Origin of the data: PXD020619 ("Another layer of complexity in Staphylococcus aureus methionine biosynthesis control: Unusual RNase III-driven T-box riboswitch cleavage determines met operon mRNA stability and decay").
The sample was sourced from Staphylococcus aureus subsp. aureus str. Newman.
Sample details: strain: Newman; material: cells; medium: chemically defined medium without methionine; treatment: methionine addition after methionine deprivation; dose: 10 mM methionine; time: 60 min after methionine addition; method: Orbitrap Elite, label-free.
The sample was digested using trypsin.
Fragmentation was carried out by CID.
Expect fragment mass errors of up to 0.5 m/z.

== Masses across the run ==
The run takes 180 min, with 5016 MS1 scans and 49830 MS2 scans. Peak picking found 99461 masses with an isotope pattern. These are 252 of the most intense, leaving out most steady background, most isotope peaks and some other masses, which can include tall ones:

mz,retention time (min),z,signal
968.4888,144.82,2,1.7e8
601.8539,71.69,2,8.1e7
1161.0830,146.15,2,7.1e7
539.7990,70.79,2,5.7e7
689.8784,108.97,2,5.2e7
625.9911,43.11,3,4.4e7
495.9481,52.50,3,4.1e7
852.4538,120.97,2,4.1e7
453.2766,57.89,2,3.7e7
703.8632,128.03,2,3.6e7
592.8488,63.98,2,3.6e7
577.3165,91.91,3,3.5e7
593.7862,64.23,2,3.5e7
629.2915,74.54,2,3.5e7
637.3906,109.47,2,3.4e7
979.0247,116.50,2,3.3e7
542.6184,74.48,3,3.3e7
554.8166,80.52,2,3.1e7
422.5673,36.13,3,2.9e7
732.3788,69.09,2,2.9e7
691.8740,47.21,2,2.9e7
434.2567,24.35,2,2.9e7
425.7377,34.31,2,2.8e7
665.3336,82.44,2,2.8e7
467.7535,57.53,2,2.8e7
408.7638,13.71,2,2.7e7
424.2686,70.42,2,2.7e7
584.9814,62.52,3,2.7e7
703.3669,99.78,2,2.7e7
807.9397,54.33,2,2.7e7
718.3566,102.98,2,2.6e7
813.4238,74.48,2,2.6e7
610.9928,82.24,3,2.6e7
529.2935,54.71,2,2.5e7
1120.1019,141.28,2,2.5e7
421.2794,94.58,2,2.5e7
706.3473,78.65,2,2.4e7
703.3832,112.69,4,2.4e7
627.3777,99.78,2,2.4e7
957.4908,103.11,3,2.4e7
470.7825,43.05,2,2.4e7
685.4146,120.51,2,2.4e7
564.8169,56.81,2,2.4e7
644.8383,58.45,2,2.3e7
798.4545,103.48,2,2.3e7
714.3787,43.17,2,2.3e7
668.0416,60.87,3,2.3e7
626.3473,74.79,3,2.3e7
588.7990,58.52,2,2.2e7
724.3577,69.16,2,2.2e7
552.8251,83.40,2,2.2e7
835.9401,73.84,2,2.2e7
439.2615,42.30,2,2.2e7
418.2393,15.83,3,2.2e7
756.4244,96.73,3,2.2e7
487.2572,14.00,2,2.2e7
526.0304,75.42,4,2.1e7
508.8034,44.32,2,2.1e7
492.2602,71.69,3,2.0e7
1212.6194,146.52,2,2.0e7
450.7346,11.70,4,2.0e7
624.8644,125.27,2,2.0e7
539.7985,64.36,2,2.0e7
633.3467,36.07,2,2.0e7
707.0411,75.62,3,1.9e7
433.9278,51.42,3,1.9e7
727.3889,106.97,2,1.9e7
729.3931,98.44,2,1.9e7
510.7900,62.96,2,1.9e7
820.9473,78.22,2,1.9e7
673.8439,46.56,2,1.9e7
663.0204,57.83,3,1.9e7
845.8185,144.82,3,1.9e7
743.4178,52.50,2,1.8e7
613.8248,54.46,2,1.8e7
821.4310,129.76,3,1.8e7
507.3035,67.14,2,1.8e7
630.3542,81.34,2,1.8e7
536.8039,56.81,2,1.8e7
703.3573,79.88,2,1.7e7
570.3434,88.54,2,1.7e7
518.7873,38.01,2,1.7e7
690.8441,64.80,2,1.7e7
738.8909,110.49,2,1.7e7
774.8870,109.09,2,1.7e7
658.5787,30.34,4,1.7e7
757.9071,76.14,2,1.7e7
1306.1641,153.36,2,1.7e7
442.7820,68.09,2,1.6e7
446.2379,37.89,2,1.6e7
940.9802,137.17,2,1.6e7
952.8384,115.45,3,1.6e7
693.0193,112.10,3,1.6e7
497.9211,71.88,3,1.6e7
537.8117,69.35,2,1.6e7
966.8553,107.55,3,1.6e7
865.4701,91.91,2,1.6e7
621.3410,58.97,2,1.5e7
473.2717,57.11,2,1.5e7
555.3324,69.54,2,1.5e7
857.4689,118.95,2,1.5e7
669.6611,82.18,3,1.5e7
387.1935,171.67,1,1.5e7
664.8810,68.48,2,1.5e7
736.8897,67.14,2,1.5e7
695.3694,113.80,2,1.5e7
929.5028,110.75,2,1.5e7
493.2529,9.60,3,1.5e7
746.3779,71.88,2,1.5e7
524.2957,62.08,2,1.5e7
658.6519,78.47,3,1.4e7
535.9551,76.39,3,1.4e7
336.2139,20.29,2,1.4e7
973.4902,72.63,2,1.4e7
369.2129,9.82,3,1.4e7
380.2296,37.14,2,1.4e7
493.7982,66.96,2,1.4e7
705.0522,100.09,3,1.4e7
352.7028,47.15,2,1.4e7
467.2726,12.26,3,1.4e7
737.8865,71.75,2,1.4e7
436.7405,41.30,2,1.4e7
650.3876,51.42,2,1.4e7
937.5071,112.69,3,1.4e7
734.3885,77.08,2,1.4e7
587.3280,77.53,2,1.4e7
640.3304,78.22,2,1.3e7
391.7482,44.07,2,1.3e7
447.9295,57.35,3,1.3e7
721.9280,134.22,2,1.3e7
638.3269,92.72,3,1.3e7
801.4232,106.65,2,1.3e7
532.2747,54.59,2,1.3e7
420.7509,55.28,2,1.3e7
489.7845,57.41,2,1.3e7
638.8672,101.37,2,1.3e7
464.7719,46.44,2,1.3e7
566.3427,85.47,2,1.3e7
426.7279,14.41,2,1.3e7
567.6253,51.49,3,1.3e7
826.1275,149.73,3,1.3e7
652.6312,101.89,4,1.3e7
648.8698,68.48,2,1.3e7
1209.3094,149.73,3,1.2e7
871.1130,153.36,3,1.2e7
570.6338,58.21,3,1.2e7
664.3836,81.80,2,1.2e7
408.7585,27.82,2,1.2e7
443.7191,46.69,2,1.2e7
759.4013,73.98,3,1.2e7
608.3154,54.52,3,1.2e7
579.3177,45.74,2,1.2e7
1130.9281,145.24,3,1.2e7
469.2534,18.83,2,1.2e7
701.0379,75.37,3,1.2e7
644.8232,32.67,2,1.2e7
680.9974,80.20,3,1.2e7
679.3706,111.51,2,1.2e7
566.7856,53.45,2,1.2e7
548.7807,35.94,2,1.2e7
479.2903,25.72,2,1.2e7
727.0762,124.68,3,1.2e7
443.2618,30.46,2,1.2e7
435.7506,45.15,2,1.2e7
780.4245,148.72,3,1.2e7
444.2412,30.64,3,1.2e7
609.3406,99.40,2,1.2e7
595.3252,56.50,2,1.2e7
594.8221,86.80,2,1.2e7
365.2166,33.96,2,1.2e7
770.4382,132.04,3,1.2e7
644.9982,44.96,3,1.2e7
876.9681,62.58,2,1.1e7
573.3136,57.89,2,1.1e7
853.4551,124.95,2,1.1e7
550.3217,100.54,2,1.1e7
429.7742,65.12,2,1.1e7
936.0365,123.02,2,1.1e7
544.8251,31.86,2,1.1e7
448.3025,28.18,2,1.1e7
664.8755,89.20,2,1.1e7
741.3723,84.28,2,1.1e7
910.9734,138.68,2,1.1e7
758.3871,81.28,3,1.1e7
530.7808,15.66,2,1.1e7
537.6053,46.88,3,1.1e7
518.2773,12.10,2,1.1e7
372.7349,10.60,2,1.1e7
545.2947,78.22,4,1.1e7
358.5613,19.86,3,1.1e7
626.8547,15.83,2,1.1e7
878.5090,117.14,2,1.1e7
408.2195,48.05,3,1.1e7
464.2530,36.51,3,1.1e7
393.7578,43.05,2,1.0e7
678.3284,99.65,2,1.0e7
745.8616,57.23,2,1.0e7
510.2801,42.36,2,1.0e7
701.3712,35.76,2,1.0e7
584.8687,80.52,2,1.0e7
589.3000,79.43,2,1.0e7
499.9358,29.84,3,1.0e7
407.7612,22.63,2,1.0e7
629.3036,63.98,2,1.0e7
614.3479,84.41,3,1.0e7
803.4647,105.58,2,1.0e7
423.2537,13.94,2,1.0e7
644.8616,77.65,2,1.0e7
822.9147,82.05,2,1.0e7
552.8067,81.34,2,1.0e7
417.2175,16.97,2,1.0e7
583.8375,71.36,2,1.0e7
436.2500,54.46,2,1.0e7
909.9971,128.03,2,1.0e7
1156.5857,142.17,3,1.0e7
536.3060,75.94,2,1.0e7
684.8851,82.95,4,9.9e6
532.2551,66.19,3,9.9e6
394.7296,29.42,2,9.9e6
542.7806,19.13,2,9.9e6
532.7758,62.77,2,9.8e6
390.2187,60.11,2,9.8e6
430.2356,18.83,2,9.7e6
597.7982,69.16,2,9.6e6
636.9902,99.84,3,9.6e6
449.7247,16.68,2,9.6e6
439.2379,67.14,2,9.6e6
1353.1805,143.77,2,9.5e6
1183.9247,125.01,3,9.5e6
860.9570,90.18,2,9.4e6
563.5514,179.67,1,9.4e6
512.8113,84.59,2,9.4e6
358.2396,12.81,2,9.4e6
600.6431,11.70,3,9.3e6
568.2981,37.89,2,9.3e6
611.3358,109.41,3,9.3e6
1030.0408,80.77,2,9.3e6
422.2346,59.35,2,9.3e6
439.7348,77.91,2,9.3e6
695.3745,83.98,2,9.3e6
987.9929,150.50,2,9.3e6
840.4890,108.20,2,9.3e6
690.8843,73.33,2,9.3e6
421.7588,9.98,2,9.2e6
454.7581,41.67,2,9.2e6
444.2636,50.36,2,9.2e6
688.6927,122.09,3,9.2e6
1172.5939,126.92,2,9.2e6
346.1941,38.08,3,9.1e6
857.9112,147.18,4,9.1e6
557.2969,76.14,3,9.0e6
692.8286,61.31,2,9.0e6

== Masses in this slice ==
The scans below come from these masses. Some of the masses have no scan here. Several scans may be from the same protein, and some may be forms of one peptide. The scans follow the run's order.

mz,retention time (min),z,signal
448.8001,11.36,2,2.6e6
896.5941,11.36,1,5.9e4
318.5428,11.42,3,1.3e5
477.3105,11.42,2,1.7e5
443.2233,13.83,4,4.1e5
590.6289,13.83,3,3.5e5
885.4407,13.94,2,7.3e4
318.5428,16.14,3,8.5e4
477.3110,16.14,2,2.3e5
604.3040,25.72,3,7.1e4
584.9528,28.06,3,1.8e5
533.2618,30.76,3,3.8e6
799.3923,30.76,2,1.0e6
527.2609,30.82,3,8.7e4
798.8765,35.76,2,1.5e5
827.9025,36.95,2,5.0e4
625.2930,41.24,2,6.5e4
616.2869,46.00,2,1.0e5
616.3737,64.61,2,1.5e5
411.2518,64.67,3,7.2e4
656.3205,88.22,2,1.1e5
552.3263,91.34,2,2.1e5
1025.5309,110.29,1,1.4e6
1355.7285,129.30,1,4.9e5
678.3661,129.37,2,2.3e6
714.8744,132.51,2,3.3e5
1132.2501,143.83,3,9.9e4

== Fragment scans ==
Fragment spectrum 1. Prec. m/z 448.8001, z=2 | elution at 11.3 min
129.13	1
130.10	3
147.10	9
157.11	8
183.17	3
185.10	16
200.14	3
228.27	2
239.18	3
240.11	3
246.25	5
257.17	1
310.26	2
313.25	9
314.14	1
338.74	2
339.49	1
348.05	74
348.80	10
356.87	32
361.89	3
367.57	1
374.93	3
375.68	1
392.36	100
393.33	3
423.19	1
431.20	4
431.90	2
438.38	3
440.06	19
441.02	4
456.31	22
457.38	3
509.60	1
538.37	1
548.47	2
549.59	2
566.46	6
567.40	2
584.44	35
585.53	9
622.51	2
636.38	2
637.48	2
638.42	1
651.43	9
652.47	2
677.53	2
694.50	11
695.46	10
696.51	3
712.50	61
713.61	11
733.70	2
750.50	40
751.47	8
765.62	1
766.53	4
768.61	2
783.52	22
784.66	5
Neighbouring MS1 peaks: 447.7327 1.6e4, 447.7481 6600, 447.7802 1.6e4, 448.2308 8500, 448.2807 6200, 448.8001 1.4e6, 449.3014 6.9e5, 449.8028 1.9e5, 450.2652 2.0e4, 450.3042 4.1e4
Matched peaks: {"y1-NH3": 130.10, "y1": 147.10, "a2": 157.11, "b2": 185.10, "y2-H2O": 228.27, "y2": 246.25, "b3": 313.25, "y6 2+": 356.87, "y7 2+": 392.36, "precursor-H2O 2+": 440.06, "y4": 456.31, "y4 M+1": 457.38, "b5": 538.37, "y5-H2O": 566.46, "y5": 584.44, "y5 M+1": 585.53, "b6": 651.43, "b6 M+1": 652.47, "y6-H2O": 694.50, "y6": 712.50, "y6 M+1": 713.61, "b7": 750.50, "b7 M+1": 751.47, "y7-NH3": 766.53, "y7": 783.52, "y7 M+1": 784.66}
Matches:
#1 IAQKPIVK (prob. 99%)
Source protein: Dihydrolipoyllysine-residue acetyltransferase component of pyruvate dehydrogenase complex (pdhC, Q59821)

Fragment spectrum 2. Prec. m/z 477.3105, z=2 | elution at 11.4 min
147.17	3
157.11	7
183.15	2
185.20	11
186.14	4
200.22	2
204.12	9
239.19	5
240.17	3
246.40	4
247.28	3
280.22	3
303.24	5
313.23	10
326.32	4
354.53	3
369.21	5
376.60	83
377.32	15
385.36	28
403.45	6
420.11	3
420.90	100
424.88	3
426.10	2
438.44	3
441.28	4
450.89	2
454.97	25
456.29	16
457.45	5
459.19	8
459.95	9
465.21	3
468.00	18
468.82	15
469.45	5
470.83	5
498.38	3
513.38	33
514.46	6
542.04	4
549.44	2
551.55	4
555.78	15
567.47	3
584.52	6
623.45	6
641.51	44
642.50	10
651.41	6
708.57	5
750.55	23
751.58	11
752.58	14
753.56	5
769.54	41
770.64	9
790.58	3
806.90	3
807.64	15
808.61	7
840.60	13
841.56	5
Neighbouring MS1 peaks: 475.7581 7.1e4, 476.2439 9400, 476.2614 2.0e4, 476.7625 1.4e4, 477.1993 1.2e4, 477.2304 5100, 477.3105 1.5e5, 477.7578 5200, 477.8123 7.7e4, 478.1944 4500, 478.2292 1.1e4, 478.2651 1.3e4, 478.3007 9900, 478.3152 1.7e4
Matched peaks: {"a2": 157.11, "b2": 185.20, "y1": 204.12, "y2": 303.24, "b3": 313.23, "y6 2+": 385.36, "y7 2+": 420.90, "b4": 441.28, "y4": 513.38, "y4 M+1": 514.46, "y5": 641.51, "y5 M+1": 642.50, "b6": 651.41, "b7": 750.55, "b7 M+1": 751.58, "y6-NH3": 752.58, "y6-NH3 M+1": 753.56, "y6": 769.54, "y6 M+1": 770.64, "y7": 840.60, "y7 M+1": 841.56}
Matches:
#1 IAQKPIVK[Carbamidomethyl] (prob. 45%)
#2 IAQK[Carbamidomethyl]PIVK (prob. 25%)
#3 none of these (prob. 30%)
Localization is not certain.
Source protein: Dihydrolipoyllysine-residue acetyltransferase component of pyruvate dehydrogenase complex (pdhC, Q59821), if the peptide is right

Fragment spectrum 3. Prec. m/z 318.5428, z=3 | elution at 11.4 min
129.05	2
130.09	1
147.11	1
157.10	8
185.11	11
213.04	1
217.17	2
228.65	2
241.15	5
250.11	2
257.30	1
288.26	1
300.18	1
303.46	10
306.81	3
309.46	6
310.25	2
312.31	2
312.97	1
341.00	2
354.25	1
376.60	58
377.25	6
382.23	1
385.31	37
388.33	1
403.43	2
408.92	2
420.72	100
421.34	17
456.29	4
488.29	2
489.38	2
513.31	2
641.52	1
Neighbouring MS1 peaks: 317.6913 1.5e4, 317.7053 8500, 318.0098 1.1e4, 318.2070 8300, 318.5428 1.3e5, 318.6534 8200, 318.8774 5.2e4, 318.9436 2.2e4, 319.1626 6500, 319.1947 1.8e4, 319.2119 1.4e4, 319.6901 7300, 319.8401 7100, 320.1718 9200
Relative to scan 1, the neutral mass is about 57.02 Da heavier. Shared peaks include that scan's b2 and y4. Moved by the same mass, divided by the ion's charge: scan 1's y6 2+ to 385.31, y7 2+ to 420.72.
Matched peaks: {"y1-H2O": 129.05, "a2 or b3 2+": 157.10, "b2": 185.11, "y4 2+": 228.65, "y6 2+": 385.31, "y7 2+": 420.72, "y4": 456.29}
Matches:
#1 IAQK[Carbamidomethyl]PIVK (prob. 85%)
#2 none of these (prob. 15%)
Source protein: Dihydrolipoyllysine-residue acetyltransferase component of pyruvate dehydrogenase complex (pdhC, Q59821)

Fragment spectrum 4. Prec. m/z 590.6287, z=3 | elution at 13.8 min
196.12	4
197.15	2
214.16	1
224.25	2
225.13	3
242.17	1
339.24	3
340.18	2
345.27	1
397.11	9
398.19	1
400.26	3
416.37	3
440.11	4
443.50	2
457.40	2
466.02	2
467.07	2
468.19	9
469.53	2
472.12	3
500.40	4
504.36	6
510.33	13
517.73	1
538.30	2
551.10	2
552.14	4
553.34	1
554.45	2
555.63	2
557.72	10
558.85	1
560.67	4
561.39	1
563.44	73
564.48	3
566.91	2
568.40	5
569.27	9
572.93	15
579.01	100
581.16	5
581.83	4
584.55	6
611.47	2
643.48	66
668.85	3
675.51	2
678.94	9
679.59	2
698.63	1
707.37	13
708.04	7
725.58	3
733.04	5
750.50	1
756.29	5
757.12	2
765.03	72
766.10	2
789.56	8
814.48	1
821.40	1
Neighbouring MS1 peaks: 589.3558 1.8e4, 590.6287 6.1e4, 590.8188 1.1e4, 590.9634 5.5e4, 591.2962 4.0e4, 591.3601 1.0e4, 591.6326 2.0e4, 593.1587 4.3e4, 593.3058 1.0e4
Matched peaks: {"b2-NH3": 225.13, "b3-H2O": 339.24, "b4-NH3": 397.11, "b4-NH3 M+1": 398.19, "y3": 416.37, "b5-NH3": 468.19, "y8 2+": 500.40, "y14 3+": 510.33, "b6-NH3": 569.27, "y11 2+": 643.48, "y12 2+": 678.94, "y13 2+": 707.37, "y14 2+": 765.03, "b15-H2O 2+": 789.56}
Matches:
#1 QIDGATGQNAM[Oxidation]NHIKR (prob. 99%)
Source protein: Dihydrolipoyllysine-residue acetyltransferase component of pyruvate dehydrogenase complex (pdhC, Q59821)

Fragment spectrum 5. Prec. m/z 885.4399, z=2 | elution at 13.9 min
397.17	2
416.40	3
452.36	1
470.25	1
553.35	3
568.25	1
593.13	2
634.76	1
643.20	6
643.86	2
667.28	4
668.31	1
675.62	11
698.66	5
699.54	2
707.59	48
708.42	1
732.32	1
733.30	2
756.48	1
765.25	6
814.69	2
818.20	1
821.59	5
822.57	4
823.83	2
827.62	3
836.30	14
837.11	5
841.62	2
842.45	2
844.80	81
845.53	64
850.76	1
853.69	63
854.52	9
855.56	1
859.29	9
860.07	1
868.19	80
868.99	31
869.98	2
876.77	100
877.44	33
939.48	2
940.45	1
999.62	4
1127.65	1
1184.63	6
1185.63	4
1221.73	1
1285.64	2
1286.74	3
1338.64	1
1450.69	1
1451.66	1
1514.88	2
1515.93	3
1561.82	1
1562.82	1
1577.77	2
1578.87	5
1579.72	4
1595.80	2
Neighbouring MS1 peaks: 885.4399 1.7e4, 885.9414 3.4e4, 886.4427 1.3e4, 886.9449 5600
Matched peaks: {"y3": 416.40, "y4": 553.35, "y5": 667.28, "y5 M+1": 668.31, "y13 2+": 707.59, "y15 2+": 821.59, "precursor-H2O 2+": 876.77, "b10-NH3": 939.48, "b10-NH3 M+1": 940.45, "y8": 999.62, "y10": 1184.63, "y10 M+1": 1185.63, "y11": 1285.64, "b15-H2O": 1577.77, "b15-NH3": 1578.87, "b15-NH3 M+1": 1579.72}
Matches:
#1 QIDGATGQNAM[Oxidation]NHIKR (prob. 99%)
Source protein: Dihydrolipoyllysine-residue acetyltransferase component of pyruvate dehydrogenase complex (pdhC, Q59821)

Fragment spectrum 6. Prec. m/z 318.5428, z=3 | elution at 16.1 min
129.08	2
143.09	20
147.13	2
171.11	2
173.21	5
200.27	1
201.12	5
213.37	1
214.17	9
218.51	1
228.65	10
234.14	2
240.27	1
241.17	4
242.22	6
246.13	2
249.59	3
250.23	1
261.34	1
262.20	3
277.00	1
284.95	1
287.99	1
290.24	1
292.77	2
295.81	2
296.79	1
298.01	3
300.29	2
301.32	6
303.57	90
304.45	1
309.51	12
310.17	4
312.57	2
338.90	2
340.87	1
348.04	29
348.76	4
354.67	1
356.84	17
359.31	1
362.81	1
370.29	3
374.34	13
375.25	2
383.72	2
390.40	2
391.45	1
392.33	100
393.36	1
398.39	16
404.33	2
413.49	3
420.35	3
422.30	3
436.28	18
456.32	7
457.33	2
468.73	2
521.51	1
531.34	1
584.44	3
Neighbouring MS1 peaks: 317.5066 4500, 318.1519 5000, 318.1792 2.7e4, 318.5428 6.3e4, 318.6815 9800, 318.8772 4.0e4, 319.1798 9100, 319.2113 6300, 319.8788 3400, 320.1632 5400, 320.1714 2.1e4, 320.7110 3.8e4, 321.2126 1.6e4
Compared with scan 1, this peptide measures about 57.02 Da heavier. The peaks in common include scan 1's y4, y5, y6 2+ and y7 2+. Moved by the same mass: scan 1's b2 to 242.22, b3 to 370.29.
Matched peaks: {"a1": 143.09, "a2": 214.17, "y4 2+": 228.65, "b2": 242.22, "y6 2+": 356.84, "b3": 370.29, "y7 2+": 392.33, "b7 2+": 404.33, "y4": 456.32, "y4 M+1": 457.33, "y5": 584.44}
Matches:
#1 [Carbamidomethyl]-IAQKPIVK (prob. 85%)
#2 none of these (prob. 15%)
Source protein: Dihydrolipoyllysine-residue acetyltransferase component of pyruvate dehydrogenase complex (pdhC, Q59821)

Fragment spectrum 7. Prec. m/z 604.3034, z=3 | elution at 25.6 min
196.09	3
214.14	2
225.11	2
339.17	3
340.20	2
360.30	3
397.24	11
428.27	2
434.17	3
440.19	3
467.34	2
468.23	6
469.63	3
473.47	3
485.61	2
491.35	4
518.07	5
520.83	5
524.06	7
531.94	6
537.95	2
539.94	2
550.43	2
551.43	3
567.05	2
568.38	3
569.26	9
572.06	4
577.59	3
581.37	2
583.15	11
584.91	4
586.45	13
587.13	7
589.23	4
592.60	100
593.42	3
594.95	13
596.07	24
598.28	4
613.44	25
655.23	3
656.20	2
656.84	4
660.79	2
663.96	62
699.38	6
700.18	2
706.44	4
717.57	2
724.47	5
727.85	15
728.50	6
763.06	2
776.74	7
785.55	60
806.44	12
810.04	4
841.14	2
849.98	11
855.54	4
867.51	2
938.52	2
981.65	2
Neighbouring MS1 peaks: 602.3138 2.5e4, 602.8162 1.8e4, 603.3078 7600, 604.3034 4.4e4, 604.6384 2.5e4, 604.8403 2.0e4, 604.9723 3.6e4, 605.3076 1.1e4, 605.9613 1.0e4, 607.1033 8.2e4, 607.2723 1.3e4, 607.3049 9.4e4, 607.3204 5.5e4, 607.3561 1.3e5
Relative to scan 4, the neutral mass is about 41.02 Da heavier. Moved by the same mass, divided by the ion's charge: scan 4's y8 2+ to 520.83, y11 2+ to 663.96, y12 2+ to 699.38, y13 2+ to 727.85, y14 2+ to 785.55.
Matched peaks: {"b3-H2O": 339.17, "y2": 360.30, "b4-NH3": 397.24, "b5-NH3": 468.23, "y3": 473.47, "y8 2+": 520.83, "b6-H2O": 568.38, "b6-NH3": 569.26, "y9 2+": 584.91, "b6": 586.45, "b12-H2O 2+ or y4-H2O": 592.60, "y10 2+": 613.44, "y11 2+": 663.96, "y12 2+": 699.38, "y5-H2O": 706.44, "y5": 724.47, "y13 2+": 727.85, "y14 2+": 785.55, "y6": 855.54}
Matches:
#1 QIDGATGQNAMNHIK[Carbamidomethyl]R (prob. 60%)
#2 QIDGATGQNAMNH[Carbamidomethyl]IKR (prob. 10%)
#3 none of these (prob. 30%)
Localization is not certain.
Source protein: Dihydrolipoyllysine-residue acetyltransferase component of pyruvate dehydrogenase complex (pdhC, Q59821), if the peptide is right

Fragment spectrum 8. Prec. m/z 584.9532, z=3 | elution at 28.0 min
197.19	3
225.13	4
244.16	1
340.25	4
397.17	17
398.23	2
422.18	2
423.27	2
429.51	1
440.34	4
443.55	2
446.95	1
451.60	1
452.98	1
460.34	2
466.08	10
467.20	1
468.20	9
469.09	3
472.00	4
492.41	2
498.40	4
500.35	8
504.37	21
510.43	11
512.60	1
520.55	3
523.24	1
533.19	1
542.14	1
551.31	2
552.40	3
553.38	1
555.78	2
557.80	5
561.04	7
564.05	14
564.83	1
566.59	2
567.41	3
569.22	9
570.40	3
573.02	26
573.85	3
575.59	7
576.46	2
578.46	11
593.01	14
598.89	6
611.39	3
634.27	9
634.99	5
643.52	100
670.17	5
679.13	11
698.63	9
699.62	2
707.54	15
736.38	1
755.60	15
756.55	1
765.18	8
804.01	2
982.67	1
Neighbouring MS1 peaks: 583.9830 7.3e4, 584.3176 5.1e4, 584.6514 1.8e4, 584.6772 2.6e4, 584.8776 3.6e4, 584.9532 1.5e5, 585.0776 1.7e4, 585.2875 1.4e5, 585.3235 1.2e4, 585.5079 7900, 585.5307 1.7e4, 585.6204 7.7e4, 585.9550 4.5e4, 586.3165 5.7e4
Relative to scan 4, the neutral mass is about 17.03 Da lighter. Recurring here: that scan's y8 2+, y11 2+, y12 2+, y13 2+, y14 2+ and y14 3+.
Matched peaks: {"a2": 197.19, "b2": 225.13, "b3": 340.25, "b4": 397.17, "b4 M+1": 398.23, "y13-H2O 3+": 466.08, "b5": 468.20, "b5 M+1": 469.09, "y8 2+": 500.35, "y14 3+": 510.43, "b6-H2O": 551.31, "y9 2+": 564.05, "b6": 569.22, "b6 M+1": 570.40, "y10 2+": 593.01, "y11-H2O 2+": 634.27, "y11 2+": 643.52, "y12 2+": 679.13, "y13-H2O 2+": 698.63, "y13 2+": 707.54, "y14 2+": 765.18}
Matches:
#1 [Gln->pyro-Glu]-QIDGATGQNAM[Oxidation]NHIKR (prob. 99%)
Source protein: Dihydrolipoyllysine-residue acetyltransferase component of pyruvate dehydrogenase complex (pdhC, Q59821)

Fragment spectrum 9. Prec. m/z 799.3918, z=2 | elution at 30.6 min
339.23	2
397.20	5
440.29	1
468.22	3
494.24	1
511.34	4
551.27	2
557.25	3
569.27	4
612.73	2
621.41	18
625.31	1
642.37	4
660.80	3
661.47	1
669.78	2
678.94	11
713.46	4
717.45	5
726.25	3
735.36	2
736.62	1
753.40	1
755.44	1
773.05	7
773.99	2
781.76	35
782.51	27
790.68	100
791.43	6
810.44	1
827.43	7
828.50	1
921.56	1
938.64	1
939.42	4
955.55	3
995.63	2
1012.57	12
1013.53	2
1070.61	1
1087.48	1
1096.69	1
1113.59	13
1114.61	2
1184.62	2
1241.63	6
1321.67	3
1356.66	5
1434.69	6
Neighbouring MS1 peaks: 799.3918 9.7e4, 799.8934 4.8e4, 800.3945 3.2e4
Relative to scan 4, this peptide measures about 172.10 Da lighter. Moved by the same mass, divided by the ion's charge: that scan's y11 2+ to 557.25 (y10 2+ here), y13 2+ to 621.41 (y12 2+ here), y14 2+ to 678.94 (y13 2+ here).
Matched peaks: {"b3-H2O": 339.23, "b5-NH3": 468.22, "y4": 511.34, "y10 2+": 557.25, "b6-NH3": 569.27, "y12 2+": 621.41, "y5": 642.37, "y13 2+": 678.94, "y6": 713.46, "y14 2+": 735.36, "b8-H2O": 753.40, "precursor-H2O 2+": 790.68, "y7": 827.43, "y7 M+1": 828.50, "b10-NH3": 939.42, "y8": 955.55, "y9-NH3": 995.63, "y9": 1012.57, "y9 M+1": 1013.53, "b11": 1087.48, "y10": 1113.59, "y10 M+1": 1114.61, "y12": 1241.63, "b13-NH3": 1321.67, "y13": 1356.66, "b14-NH3": 1434.69}
Matches:
#1 QIDGATGQNAMNHIK (prob. 99%)
Source protein: Dihydrolipoyllysine-residue acetyltransferase component of pyruvate dehydrogenase complex (pdhC, Q59821)

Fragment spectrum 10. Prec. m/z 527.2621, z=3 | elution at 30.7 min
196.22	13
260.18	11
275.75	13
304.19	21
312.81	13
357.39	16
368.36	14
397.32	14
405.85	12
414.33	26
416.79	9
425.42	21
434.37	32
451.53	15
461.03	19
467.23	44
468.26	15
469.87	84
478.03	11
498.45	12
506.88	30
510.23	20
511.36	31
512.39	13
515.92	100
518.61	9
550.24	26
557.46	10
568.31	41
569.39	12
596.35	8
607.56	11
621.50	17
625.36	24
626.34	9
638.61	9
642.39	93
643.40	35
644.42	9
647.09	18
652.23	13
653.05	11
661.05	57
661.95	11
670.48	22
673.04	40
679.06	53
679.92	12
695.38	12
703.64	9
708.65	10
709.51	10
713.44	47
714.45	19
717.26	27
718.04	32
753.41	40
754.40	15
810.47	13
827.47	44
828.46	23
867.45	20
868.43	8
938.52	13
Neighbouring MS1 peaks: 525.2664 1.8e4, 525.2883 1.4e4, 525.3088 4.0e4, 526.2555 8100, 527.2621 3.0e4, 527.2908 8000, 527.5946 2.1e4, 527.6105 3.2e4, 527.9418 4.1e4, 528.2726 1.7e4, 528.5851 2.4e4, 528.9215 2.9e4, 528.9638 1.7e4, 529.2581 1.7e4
Compared with scan 9, this peptide measures about 18.00 Da lighter. The peaks in common include scan 9's y4, y5, y6, y7, y10 2+ and y12 2+.
Matched peaks: {"y2": 260.18, "b7-H2O 2+": 304.19, "y6 2+": 357.39, "y3": 397.32, "y7 2+": 414.33, "b9-H2O 2+": 425.42, "b9 2+": 434.37, "b5": 467.23, "b5 M+1": 468.26, "b10 2+": 469.87, "y9 2+": 506.88, "y4": 511.36, "y4 M+1": 512.39, "y10 2+": 557.46, "b6": 568.31, "b6 M+1": 569.39, "y12 2+": 621.50, "b7": 625.36, "b7 M+1": 626.34, "y5": 642.39, "y5 M+1": 643.40, "b13 2+": 661.05, "y6-H2O": 695.38, "y6": 713.44, "y6 M+1": 714.45, "b8": 753.41, "b8 M+1": 754.40, "y7-NH3": 810.47, "y7": 827.47, "y7 M+1": 828.46, "b9": 867.45, "b9 M+1": 868.43, "b10": 938.52}
Matches:
#1 QID[Dehydrated]GATGQNAMNHIK (prob. 55%)
#2 QIDGAT[Dehydrated]GQNAMNHIK (prob. 15%)
#3 none of these (prob. 30%)
Localization is not certain.
Source protein: Dihydrolipoyllysine-residue acetyltransferase component of pyruvate dehydrogenase complex (pdhC, Q59821), if the peptide is right

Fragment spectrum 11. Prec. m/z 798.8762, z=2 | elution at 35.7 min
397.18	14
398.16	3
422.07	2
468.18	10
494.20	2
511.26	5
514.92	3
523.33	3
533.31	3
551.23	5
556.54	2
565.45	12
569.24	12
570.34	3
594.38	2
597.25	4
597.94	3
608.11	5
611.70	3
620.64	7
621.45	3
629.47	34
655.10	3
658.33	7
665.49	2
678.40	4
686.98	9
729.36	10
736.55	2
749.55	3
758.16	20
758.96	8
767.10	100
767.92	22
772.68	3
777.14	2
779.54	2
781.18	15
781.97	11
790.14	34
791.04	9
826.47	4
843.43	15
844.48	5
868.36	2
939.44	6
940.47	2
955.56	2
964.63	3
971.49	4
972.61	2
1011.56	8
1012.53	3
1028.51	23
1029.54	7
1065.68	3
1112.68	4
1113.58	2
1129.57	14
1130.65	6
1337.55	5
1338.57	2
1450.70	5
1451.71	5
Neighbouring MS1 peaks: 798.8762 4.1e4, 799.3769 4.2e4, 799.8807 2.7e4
Relative to scan 8, this peptide measures about 156.10 Da lighter. Shared peaks include that scan's b5 and b6. Moved by the same mass, divided by the ion's charge: that scan's y10 2+ to 514.92 (y9 2+ here), y11 2+ to 565.45 (y10 2+ here), y13 2+ to 629.47 (y12 2+ here), y14 2+ to 686.98 (y13 2+ here).
Matched peaks: {"b4 or y3": 397.18, "b5": 468.18, "y4-NH3": 494.20, "y4": 511.26, "y9 2+": 514.92, "b6-H2O": 551.23, "y10 2+": 565.45, "b6": 569.24, "b6 M+1": 570.34, "y12 2+": 629.47, "y5": 658.33, "y13 2+": 686.98, "y6": 729.36, "precursor-H2O 2+": 790.14, "y7-NH3": 826.47, "y7": 843.43, "y7 M+1": 844.48, "b9": 868.36, "b10": 939.44, "b10 M+1": 940.47, "y8": 971.49, "y8 M+1": 972.61, "y9-NH3": 1011.56, "y9-NH3 M+1": 1012.53, "y9": 1028.51, "y9 M+1": 1029.54, "y10": 1129.57, "y10 M+1": 1130.65, "b13": 1337.55, "b13 M+1": 1338.57, "b14": 1450.70, "b14 M+1": 1451.71}
Matches:
#1 [Gln->pyro-Glu]-QIDGATGQNAM[Oxidation]NHIK (prob. 99%)
Source protein: Dihydrolipoyllysine-residue acetyltransferase component of pyruvate dehydrogenase complex (pdhC, Q59821)

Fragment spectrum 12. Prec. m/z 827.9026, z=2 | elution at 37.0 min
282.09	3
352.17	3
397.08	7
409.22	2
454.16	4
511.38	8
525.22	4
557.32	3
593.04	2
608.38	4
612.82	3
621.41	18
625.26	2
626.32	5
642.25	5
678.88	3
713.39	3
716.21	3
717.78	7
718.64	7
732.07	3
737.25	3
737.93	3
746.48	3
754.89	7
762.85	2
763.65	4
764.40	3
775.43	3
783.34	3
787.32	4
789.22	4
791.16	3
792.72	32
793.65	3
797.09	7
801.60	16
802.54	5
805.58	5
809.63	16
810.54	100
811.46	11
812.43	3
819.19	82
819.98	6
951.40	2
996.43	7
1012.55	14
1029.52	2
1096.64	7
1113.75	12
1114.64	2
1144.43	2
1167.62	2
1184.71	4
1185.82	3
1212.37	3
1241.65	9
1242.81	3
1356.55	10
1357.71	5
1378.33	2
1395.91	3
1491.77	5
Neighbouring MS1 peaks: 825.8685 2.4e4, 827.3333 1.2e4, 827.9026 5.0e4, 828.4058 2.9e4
Matched peaks: no ion series assigned
Matches: unknown

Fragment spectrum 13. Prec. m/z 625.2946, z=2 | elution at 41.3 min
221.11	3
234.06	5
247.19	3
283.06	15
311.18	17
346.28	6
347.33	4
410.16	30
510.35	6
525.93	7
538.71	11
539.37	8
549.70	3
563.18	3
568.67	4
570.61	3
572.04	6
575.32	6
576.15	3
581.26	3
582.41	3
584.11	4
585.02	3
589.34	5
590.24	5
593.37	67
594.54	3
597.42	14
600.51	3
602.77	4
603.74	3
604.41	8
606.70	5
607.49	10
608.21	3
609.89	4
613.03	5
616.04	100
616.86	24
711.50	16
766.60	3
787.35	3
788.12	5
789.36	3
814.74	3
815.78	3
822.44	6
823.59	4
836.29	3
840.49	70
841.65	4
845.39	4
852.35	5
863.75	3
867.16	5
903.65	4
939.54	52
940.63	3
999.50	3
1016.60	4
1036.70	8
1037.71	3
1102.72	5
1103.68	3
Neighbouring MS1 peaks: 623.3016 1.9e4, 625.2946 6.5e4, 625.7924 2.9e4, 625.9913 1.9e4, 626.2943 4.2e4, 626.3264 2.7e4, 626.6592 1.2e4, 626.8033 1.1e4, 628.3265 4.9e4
Matched peaks: {"a2": 283.06, "b2": 311.18, "b3": 410.16, "y4": 510.35, "b4": 539.37, "y5": 597.42, "precursor-H2O 2+": 616.04, "y6": 711.50, "y7-H2O": 822.44, "y7-H2O M+1": 823.59, "y7": 840.49, "y7 M+1": 841.65, "y8": 939.54, "y8 M+1": 940.63, "b8-NH3": 999.50, "b8": 1016.60}
Matches:
#1 M[Oxidation]YVENSYLSK (prob. 99%)
Source protein: HTH-type transcriptional regulator SarZ (sarZ, Q99RP3)

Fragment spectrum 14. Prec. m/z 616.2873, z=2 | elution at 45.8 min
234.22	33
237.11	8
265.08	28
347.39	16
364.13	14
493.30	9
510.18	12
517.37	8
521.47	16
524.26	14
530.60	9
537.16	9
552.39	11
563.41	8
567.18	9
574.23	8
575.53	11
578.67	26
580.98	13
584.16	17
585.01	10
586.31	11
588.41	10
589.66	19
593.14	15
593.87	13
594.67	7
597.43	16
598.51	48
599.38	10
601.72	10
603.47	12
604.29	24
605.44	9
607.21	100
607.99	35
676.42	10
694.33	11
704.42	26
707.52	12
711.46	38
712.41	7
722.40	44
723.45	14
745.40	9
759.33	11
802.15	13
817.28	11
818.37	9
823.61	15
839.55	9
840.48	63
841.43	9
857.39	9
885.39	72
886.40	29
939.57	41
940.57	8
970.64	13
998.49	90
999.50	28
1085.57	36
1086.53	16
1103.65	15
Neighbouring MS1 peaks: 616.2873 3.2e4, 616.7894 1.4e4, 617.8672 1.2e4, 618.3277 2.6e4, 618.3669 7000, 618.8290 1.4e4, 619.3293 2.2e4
Matched peaks: no ion series assigned
Matches: not identified

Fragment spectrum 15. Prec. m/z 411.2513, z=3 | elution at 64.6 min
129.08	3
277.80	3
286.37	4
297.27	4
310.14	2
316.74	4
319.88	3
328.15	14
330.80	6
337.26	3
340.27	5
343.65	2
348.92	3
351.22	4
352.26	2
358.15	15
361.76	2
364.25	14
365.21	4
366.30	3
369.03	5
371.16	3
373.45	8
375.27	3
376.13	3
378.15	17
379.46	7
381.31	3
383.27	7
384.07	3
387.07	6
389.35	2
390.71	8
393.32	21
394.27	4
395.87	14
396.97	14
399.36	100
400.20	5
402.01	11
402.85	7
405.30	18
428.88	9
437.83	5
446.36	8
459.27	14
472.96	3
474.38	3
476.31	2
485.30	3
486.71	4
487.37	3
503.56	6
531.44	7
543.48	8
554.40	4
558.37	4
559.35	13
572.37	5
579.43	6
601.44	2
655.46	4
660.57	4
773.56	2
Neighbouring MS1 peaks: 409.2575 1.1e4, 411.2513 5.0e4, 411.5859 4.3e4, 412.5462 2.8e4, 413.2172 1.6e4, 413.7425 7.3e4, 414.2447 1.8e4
Matched peaks: {"y6-H2O 2+": 328.15, "y3": 358.15, "b7-H2O 2+": 378.15, "b3": 389.35, "precursor-H2O 3+": 405.30, "b8-H2O 2+": 428.88, "b4": 446.36, "y4": 459.27, "b10 2+ or y10-H2O 2+": 543.48, "b5": 559.35, "y5": 572.37, "b7": 773.56}
Matches:
#1 KFLGLTLTPNK (prob. 99%)
Source protein: Glycine betaine transporter 1 (NWMN_1261, A0A0H3K8I4)

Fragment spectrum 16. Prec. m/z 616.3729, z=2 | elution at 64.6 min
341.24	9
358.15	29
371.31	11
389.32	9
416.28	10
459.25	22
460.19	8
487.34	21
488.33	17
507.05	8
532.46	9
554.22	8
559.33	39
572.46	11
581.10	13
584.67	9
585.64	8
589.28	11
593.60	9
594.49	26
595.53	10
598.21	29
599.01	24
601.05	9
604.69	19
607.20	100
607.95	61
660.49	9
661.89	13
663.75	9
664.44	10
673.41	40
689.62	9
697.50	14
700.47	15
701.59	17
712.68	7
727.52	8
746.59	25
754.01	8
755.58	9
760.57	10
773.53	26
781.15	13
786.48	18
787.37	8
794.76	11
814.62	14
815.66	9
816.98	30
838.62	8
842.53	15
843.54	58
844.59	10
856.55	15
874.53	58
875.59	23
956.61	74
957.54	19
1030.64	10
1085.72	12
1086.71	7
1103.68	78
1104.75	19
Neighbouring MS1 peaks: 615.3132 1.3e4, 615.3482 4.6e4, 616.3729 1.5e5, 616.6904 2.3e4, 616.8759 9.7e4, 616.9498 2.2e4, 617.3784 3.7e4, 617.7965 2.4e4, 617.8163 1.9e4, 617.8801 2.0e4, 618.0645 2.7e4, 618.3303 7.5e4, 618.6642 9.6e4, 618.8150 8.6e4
Same neutral mass as scan 15, in a different charge state and at about the same time. The peaks in common include scan 15's b3, b5, b7, y3, y4 and y5.
Matched peaks: {"y3-NH3": 341.24, "y3": 358.15, "b3-H2O": 371.31, "b3": 389.32, "y4": 459.25, "y4 M+1": 460.19, "y5-H2O": 554.22, "b5": 559.33, "y5": 572.46, "precursor-H2O 2+": 607.20, "b6": 660.49, "y6": 673.41, "b7-H2O": 755.58, "b7": 773.53, "y7": 786.48, "y7 M+1": 787.37, "y8": 843.54, "y8 M+1": 844.59, "b8-H2O": 856.55, "b8": 874.53, "b8 M+1": 875.59, "y9": 956.61, "y9 M+1": 957.54, "b10": 1085.72, "y10": 1103.68, "y10 M+1": 1104.75}
Matches:
#1 KFLGLTLTPNK (prob. 99%)
Source protein: Glycine betaine transporter 1 (NWMN_1261, A0A0H3K8I4)

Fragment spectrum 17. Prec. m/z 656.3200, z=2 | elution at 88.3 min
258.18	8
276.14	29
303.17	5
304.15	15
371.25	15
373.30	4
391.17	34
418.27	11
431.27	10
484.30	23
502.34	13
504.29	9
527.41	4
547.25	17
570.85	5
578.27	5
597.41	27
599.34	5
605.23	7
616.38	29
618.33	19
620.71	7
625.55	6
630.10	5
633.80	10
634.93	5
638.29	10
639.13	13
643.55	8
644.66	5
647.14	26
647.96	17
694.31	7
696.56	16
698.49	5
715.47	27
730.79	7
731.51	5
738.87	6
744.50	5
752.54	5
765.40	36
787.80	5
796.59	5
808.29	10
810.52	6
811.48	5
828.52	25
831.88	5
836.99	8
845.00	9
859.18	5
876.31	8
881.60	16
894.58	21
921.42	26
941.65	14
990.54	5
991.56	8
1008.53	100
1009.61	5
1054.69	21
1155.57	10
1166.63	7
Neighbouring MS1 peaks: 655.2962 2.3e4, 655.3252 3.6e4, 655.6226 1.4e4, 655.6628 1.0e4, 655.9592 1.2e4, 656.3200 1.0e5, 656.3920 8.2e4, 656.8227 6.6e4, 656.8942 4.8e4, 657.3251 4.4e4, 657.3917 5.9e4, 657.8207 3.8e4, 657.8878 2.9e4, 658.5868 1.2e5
Matched peaks: {"a2": 276.14, "y2 or b2": 304.15, "y3": 391.17, "b3": 418.27, "y4": 504.29, "b4": 547.25, "y9 2+": 578.27, "y5": 618.33, "precursor-H2O 2+": 647.14, "b5": 694.31, "y6": 765.40, "b6": 808.29, "y7": 894.58, "b7": 921.42, "y8": 1008.53, "y8 M+1": 1009.61, "y9": 1155.57}
Matches:
#1 [Carbamidomethyl]-VFNEFNISER (prob. 90%)
Source protein: HTH-type transcriptional regulator SarZ (sarZ, Q99RP3)

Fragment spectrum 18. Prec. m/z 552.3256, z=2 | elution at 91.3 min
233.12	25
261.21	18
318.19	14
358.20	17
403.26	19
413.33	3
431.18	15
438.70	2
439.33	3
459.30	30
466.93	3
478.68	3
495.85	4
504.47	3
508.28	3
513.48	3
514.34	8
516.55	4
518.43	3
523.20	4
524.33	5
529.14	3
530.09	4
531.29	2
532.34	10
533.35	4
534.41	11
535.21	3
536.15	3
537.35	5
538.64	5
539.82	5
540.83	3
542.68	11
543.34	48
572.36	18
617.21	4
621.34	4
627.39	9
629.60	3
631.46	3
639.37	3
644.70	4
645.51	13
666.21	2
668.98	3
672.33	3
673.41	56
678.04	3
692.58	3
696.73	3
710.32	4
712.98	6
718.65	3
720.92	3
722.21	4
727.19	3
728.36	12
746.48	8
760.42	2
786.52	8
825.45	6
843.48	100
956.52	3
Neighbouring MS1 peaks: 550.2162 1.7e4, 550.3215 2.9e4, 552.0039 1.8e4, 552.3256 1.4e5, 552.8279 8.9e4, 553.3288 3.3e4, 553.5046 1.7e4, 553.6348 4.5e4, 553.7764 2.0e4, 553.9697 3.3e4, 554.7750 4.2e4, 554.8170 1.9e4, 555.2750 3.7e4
Relative to scan 16, this peptide measures about 128.09 Da lighter. Shared peaks include scan 16's y3, y4, y5, y6, y7, y8 and y9. Shifted by that mass: scan 16's b5 to 431.18 (b4 here), b6 to 532.34 (b5 here), b7 to 645.51 (b6 here), b8 to 746.48 (b7 here).
Matched peaks: {"a2": 233.12, "y2 or b2": 261.21, "b3": 318.19, "y3": 358.20, "a4": 403.26, "b4": 431.18, "y4": 459.30, "b5-H2O": 514.34, "b5": 532.34, "b5 M+1": 533.35, "precursor-H2O 2+": 543.34, "y5": 572.36, "b6-H2O": 627.39, "b6": 645.51, "y6": 673.41, "b7-H2O": 728.36, "b7": 746.48, "y7": 786.52, "y8": 843.48, "y9": 956.52}
Matches:
#1 FLGLTLTPNK (prob. 99%)
Source protein: Glycine betaine transporter 1 (NWMN_1261, A0A0H3K8I4)

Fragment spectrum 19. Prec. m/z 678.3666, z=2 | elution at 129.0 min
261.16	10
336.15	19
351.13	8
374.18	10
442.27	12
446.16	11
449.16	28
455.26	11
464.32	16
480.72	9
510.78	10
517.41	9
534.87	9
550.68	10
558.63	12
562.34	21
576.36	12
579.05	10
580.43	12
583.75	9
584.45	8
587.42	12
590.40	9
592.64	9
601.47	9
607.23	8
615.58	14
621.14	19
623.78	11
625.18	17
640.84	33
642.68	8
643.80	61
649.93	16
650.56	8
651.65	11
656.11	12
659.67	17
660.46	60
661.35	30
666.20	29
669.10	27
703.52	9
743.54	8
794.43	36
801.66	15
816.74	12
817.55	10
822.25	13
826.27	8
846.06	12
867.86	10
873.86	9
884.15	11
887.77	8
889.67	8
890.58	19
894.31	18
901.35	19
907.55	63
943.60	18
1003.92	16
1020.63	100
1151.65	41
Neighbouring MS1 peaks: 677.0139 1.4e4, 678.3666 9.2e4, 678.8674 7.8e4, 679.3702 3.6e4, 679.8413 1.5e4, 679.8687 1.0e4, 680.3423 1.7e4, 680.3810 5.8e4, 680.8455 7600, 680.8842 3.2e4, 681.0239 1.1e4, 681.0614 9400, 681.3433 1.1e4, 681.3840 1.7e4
Matched peaks: {"y3": 336.15, "y4": 449.16, "b4": 455.26, "y5": 562.34, "b7": 794.43, "y8": 901.35, "b8": 907.55, "b9": 1020.63, "b10": 1151.65}
Matches:
#1 LLNNPELLLMEG (prob. 90%)
Source protein: Dihydrolipoyllysine-residue acetyltransferase component of pyruvate dehydrogenase complex (pdhC, Q59821)

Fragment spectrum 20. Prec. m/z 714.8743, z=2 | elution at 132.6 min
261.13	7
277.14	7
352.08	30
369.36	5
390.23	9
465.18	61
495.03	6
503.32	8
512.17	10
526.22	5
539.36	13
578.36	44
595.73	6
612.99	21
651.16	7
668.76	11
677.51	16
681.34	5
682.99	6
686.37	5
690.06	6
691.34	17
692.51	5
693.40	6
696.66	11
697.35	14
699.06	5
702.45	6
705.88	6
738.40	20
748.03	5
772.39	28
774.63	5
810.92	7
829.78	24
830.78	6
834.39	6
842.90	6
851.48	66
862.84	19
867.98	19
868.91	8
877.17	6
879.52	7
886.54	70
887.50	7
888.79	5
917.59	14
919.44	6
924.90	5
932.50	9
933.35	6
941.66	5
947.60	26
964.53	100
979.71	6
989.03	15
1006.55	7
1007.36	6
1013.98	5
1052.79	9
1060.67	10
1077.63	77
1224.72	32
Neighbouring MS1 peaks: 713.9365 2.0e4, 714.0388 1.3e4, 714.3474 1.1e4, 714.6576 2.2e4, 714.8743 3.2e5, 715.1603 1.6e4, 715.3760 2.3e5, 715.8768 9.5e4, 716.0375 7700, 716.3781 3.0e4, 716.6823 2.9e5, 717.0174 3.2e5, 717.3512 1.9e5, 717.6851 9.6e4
Matched peaks: {"y3": 352.08, "y4": 465.18, "b4": 512.17, "y5": 578.36, "y6": 691.34, "y6 M+1": 692.51, "precursor-H2O 2+": 705.88, "b6": 738.40, "b7-NH3": 834.39, "b7": 851.48, "y8": 917.59, "b8-NH3": 947.60, "b8": 964.53, "b9-NH3": 1060.67, "b9": 1077.63, "b10": 1224.72}
Matches:
#1 [Carbamidomethyl]-LLNNPELLLM[Oxidation]EG (prob. 45%)
#2 none of these (prob. 55%)
Source protein: Dihydrolipoyllysine-residue acetyltransferase component of pyruvate dehydrogenase complex (pdhC, Q59821), if the peptide is right

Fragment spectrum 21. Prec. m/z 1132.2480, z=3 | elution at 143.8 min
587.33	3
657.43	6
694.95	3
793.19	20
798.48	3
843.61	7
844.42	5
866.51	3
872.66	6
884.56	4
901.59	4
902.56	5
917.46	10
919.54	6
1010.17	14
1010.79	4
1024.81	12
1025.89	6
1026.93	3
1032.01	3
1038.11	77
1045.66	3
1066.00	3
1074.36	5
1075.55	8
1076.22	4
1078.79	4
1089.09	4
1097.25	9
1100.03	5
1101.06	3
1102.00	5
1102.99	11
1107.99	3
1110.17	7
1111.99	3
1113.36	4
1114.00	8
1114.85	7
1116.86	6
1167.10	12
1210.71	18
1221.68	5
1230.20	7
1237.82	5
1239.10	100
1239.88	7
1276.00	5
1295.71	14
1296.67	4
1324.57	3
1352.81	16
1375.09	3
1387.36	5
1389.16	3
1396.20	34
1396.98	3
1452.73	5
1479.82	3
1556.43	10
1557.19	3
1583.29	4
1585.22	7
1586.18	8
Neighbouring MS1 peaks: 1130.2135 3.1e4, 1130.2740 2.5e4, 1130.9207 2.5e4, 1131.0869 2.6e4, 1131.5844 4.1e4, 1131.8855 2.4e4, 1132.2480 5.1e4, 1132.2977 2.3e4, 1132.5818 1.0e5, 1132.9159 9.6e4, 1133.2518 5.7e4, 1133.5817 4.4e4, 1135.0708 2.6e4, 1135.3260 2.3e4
Matched peaks: {"y15 2+": 793.19, "y8": 798.48, "y16 2+": 843.61, "y17 2+": 917.46, "y18 2+": 1010.17, "y10": 1024.81, "y10 M+1": 1025.89, "y20 2+": 1102.99, "y22 2+": 1167.10, "y23 2+": 1210.71, "y24 2+": 1239.10, "y25 2+": 1295.71, "y26 2+": 1352.81, "y27 2+": 1396.20, "y28 2+": 1452.73, "y30 2+": 1583.29}
Matches:
#1 GATC[Carbamidomethyl]TISNIGSAGGQ[Deamidated]WFTPVINHPEVAILGIGR (prob. 85%)
#2 none of these (prob. 15%)
Source protein: Dihydrolipoyllysine-residue acetyltransferase component of pyruvate dehydrogenase complex (pdhC, Q59821)

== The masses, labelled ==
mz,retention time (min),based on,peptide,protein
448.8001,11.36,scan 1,IAQKPIVK,pdhC
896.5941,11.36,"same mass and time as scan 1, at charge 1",IAQKPIVK,pdhC
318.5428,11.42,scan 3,IAQK[Carbamidomethyl]PIVK,pdhC
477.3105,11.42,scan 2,IAQKPIVK[Carbamidomethyl] (only a guess),"pdhC, if the peptide is right"
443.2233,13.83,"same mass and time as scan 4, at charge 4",QIDGATGQNAM[Oxidation]NHIKR,pdhC
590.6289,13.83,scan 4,QIDGATGQNAM[Oxidation]NHIKR,pdhC
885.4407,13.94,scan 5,QIDGATGQNAM[Oxidation]NHIKR,pdhC
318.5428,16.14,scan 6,[Carbamidomethyl]-IAQKPIVK,pdhC
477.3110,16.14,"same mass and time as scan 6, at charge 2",[Carbamidomethyl]-IAQKPIVK,pdhC
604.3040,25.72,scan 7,QIDGATGQNAMNHIK[Carbamidomethyl]R (uncertain),"pdhC, if the peptide is right"
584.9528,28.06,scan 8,[Gln->pyro-Glu]-QIDGATGQNAM[Oxidation]NHIKR,pdhC
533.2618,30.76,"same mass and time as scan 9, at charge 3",QIDGATGQNAMNHIK,pdhC
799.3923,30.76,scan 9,QIDGATGQNAMNHIK,pdhC
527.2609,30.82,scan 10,QID[Dehydrated]GATGQNAMNHIK (uncertain),"pdhC, if the peptide is right"
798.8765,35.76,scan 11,[Gln->pyro-Glu]-QIDGATGQNAM[Oxidation]NHIK,pdhC
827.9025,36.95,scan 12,not assigned,-
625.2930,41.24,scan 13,M[Oxidation]YVENSYLSK,sarZ
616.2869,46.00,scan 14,not assigned,-
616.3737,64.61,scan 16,KFLGLTLTPNK,Glycine betaine transporter 1 (A0A0H3K8I4)
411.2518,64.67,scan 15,KFLGLTLTPNK,Glycine betaine transporter 1 (A0A0H3K8I4)
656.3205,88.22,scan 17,[Carbamidomethyl]-VFNEFNISER,sarZ
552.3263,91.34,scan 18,FLGLTLTPNK,Glycine betaine transporter 1 (A0A0H3K8I4)
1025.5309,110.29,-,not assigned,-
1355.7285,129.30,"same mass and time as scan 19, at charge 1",LLNNPELLLMEG,pdhC
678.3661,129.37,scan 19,LLNNPELLLMEG,pdhC
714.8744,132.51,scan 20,[Carbamidomethyl]-LLNNPELLLM[Oxidation]EG (only a guess),"pdhC, if the peptide is right"
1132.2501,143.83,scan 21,GATC[Carbamidomethyl]TISNIGSAGGQ[Deamidated]WFTPVINHPEVAILGIGR,pdhC

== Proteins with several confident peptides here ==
- Scans 1, 3, 4, 5, 6, 8, 9, 11, 19 and 21: 5 peptides of Dihydrolipoyllysine-residue acetyltransferase component of pyruvate dehydrogenase complex (pdhC, Q59821). These scans cover residues 343-383 and 403-430 of its 430 residues. Scans 2, 7, 10 and 20 may belong here too.
- Scans 13 and 17: 2 peptides of HTH-type transcriptional regulator SarZ (sarZ, Q99RP3). These scans cover residues 1-10 and 116-125 of its 148 residues.
- Scans 15, 16 and 18: 2 peptides of Glycine betaine transporter 1 (NWMN_1261, A0A0H3K8I4). These scans cover residues 505-515 of its 548 residues.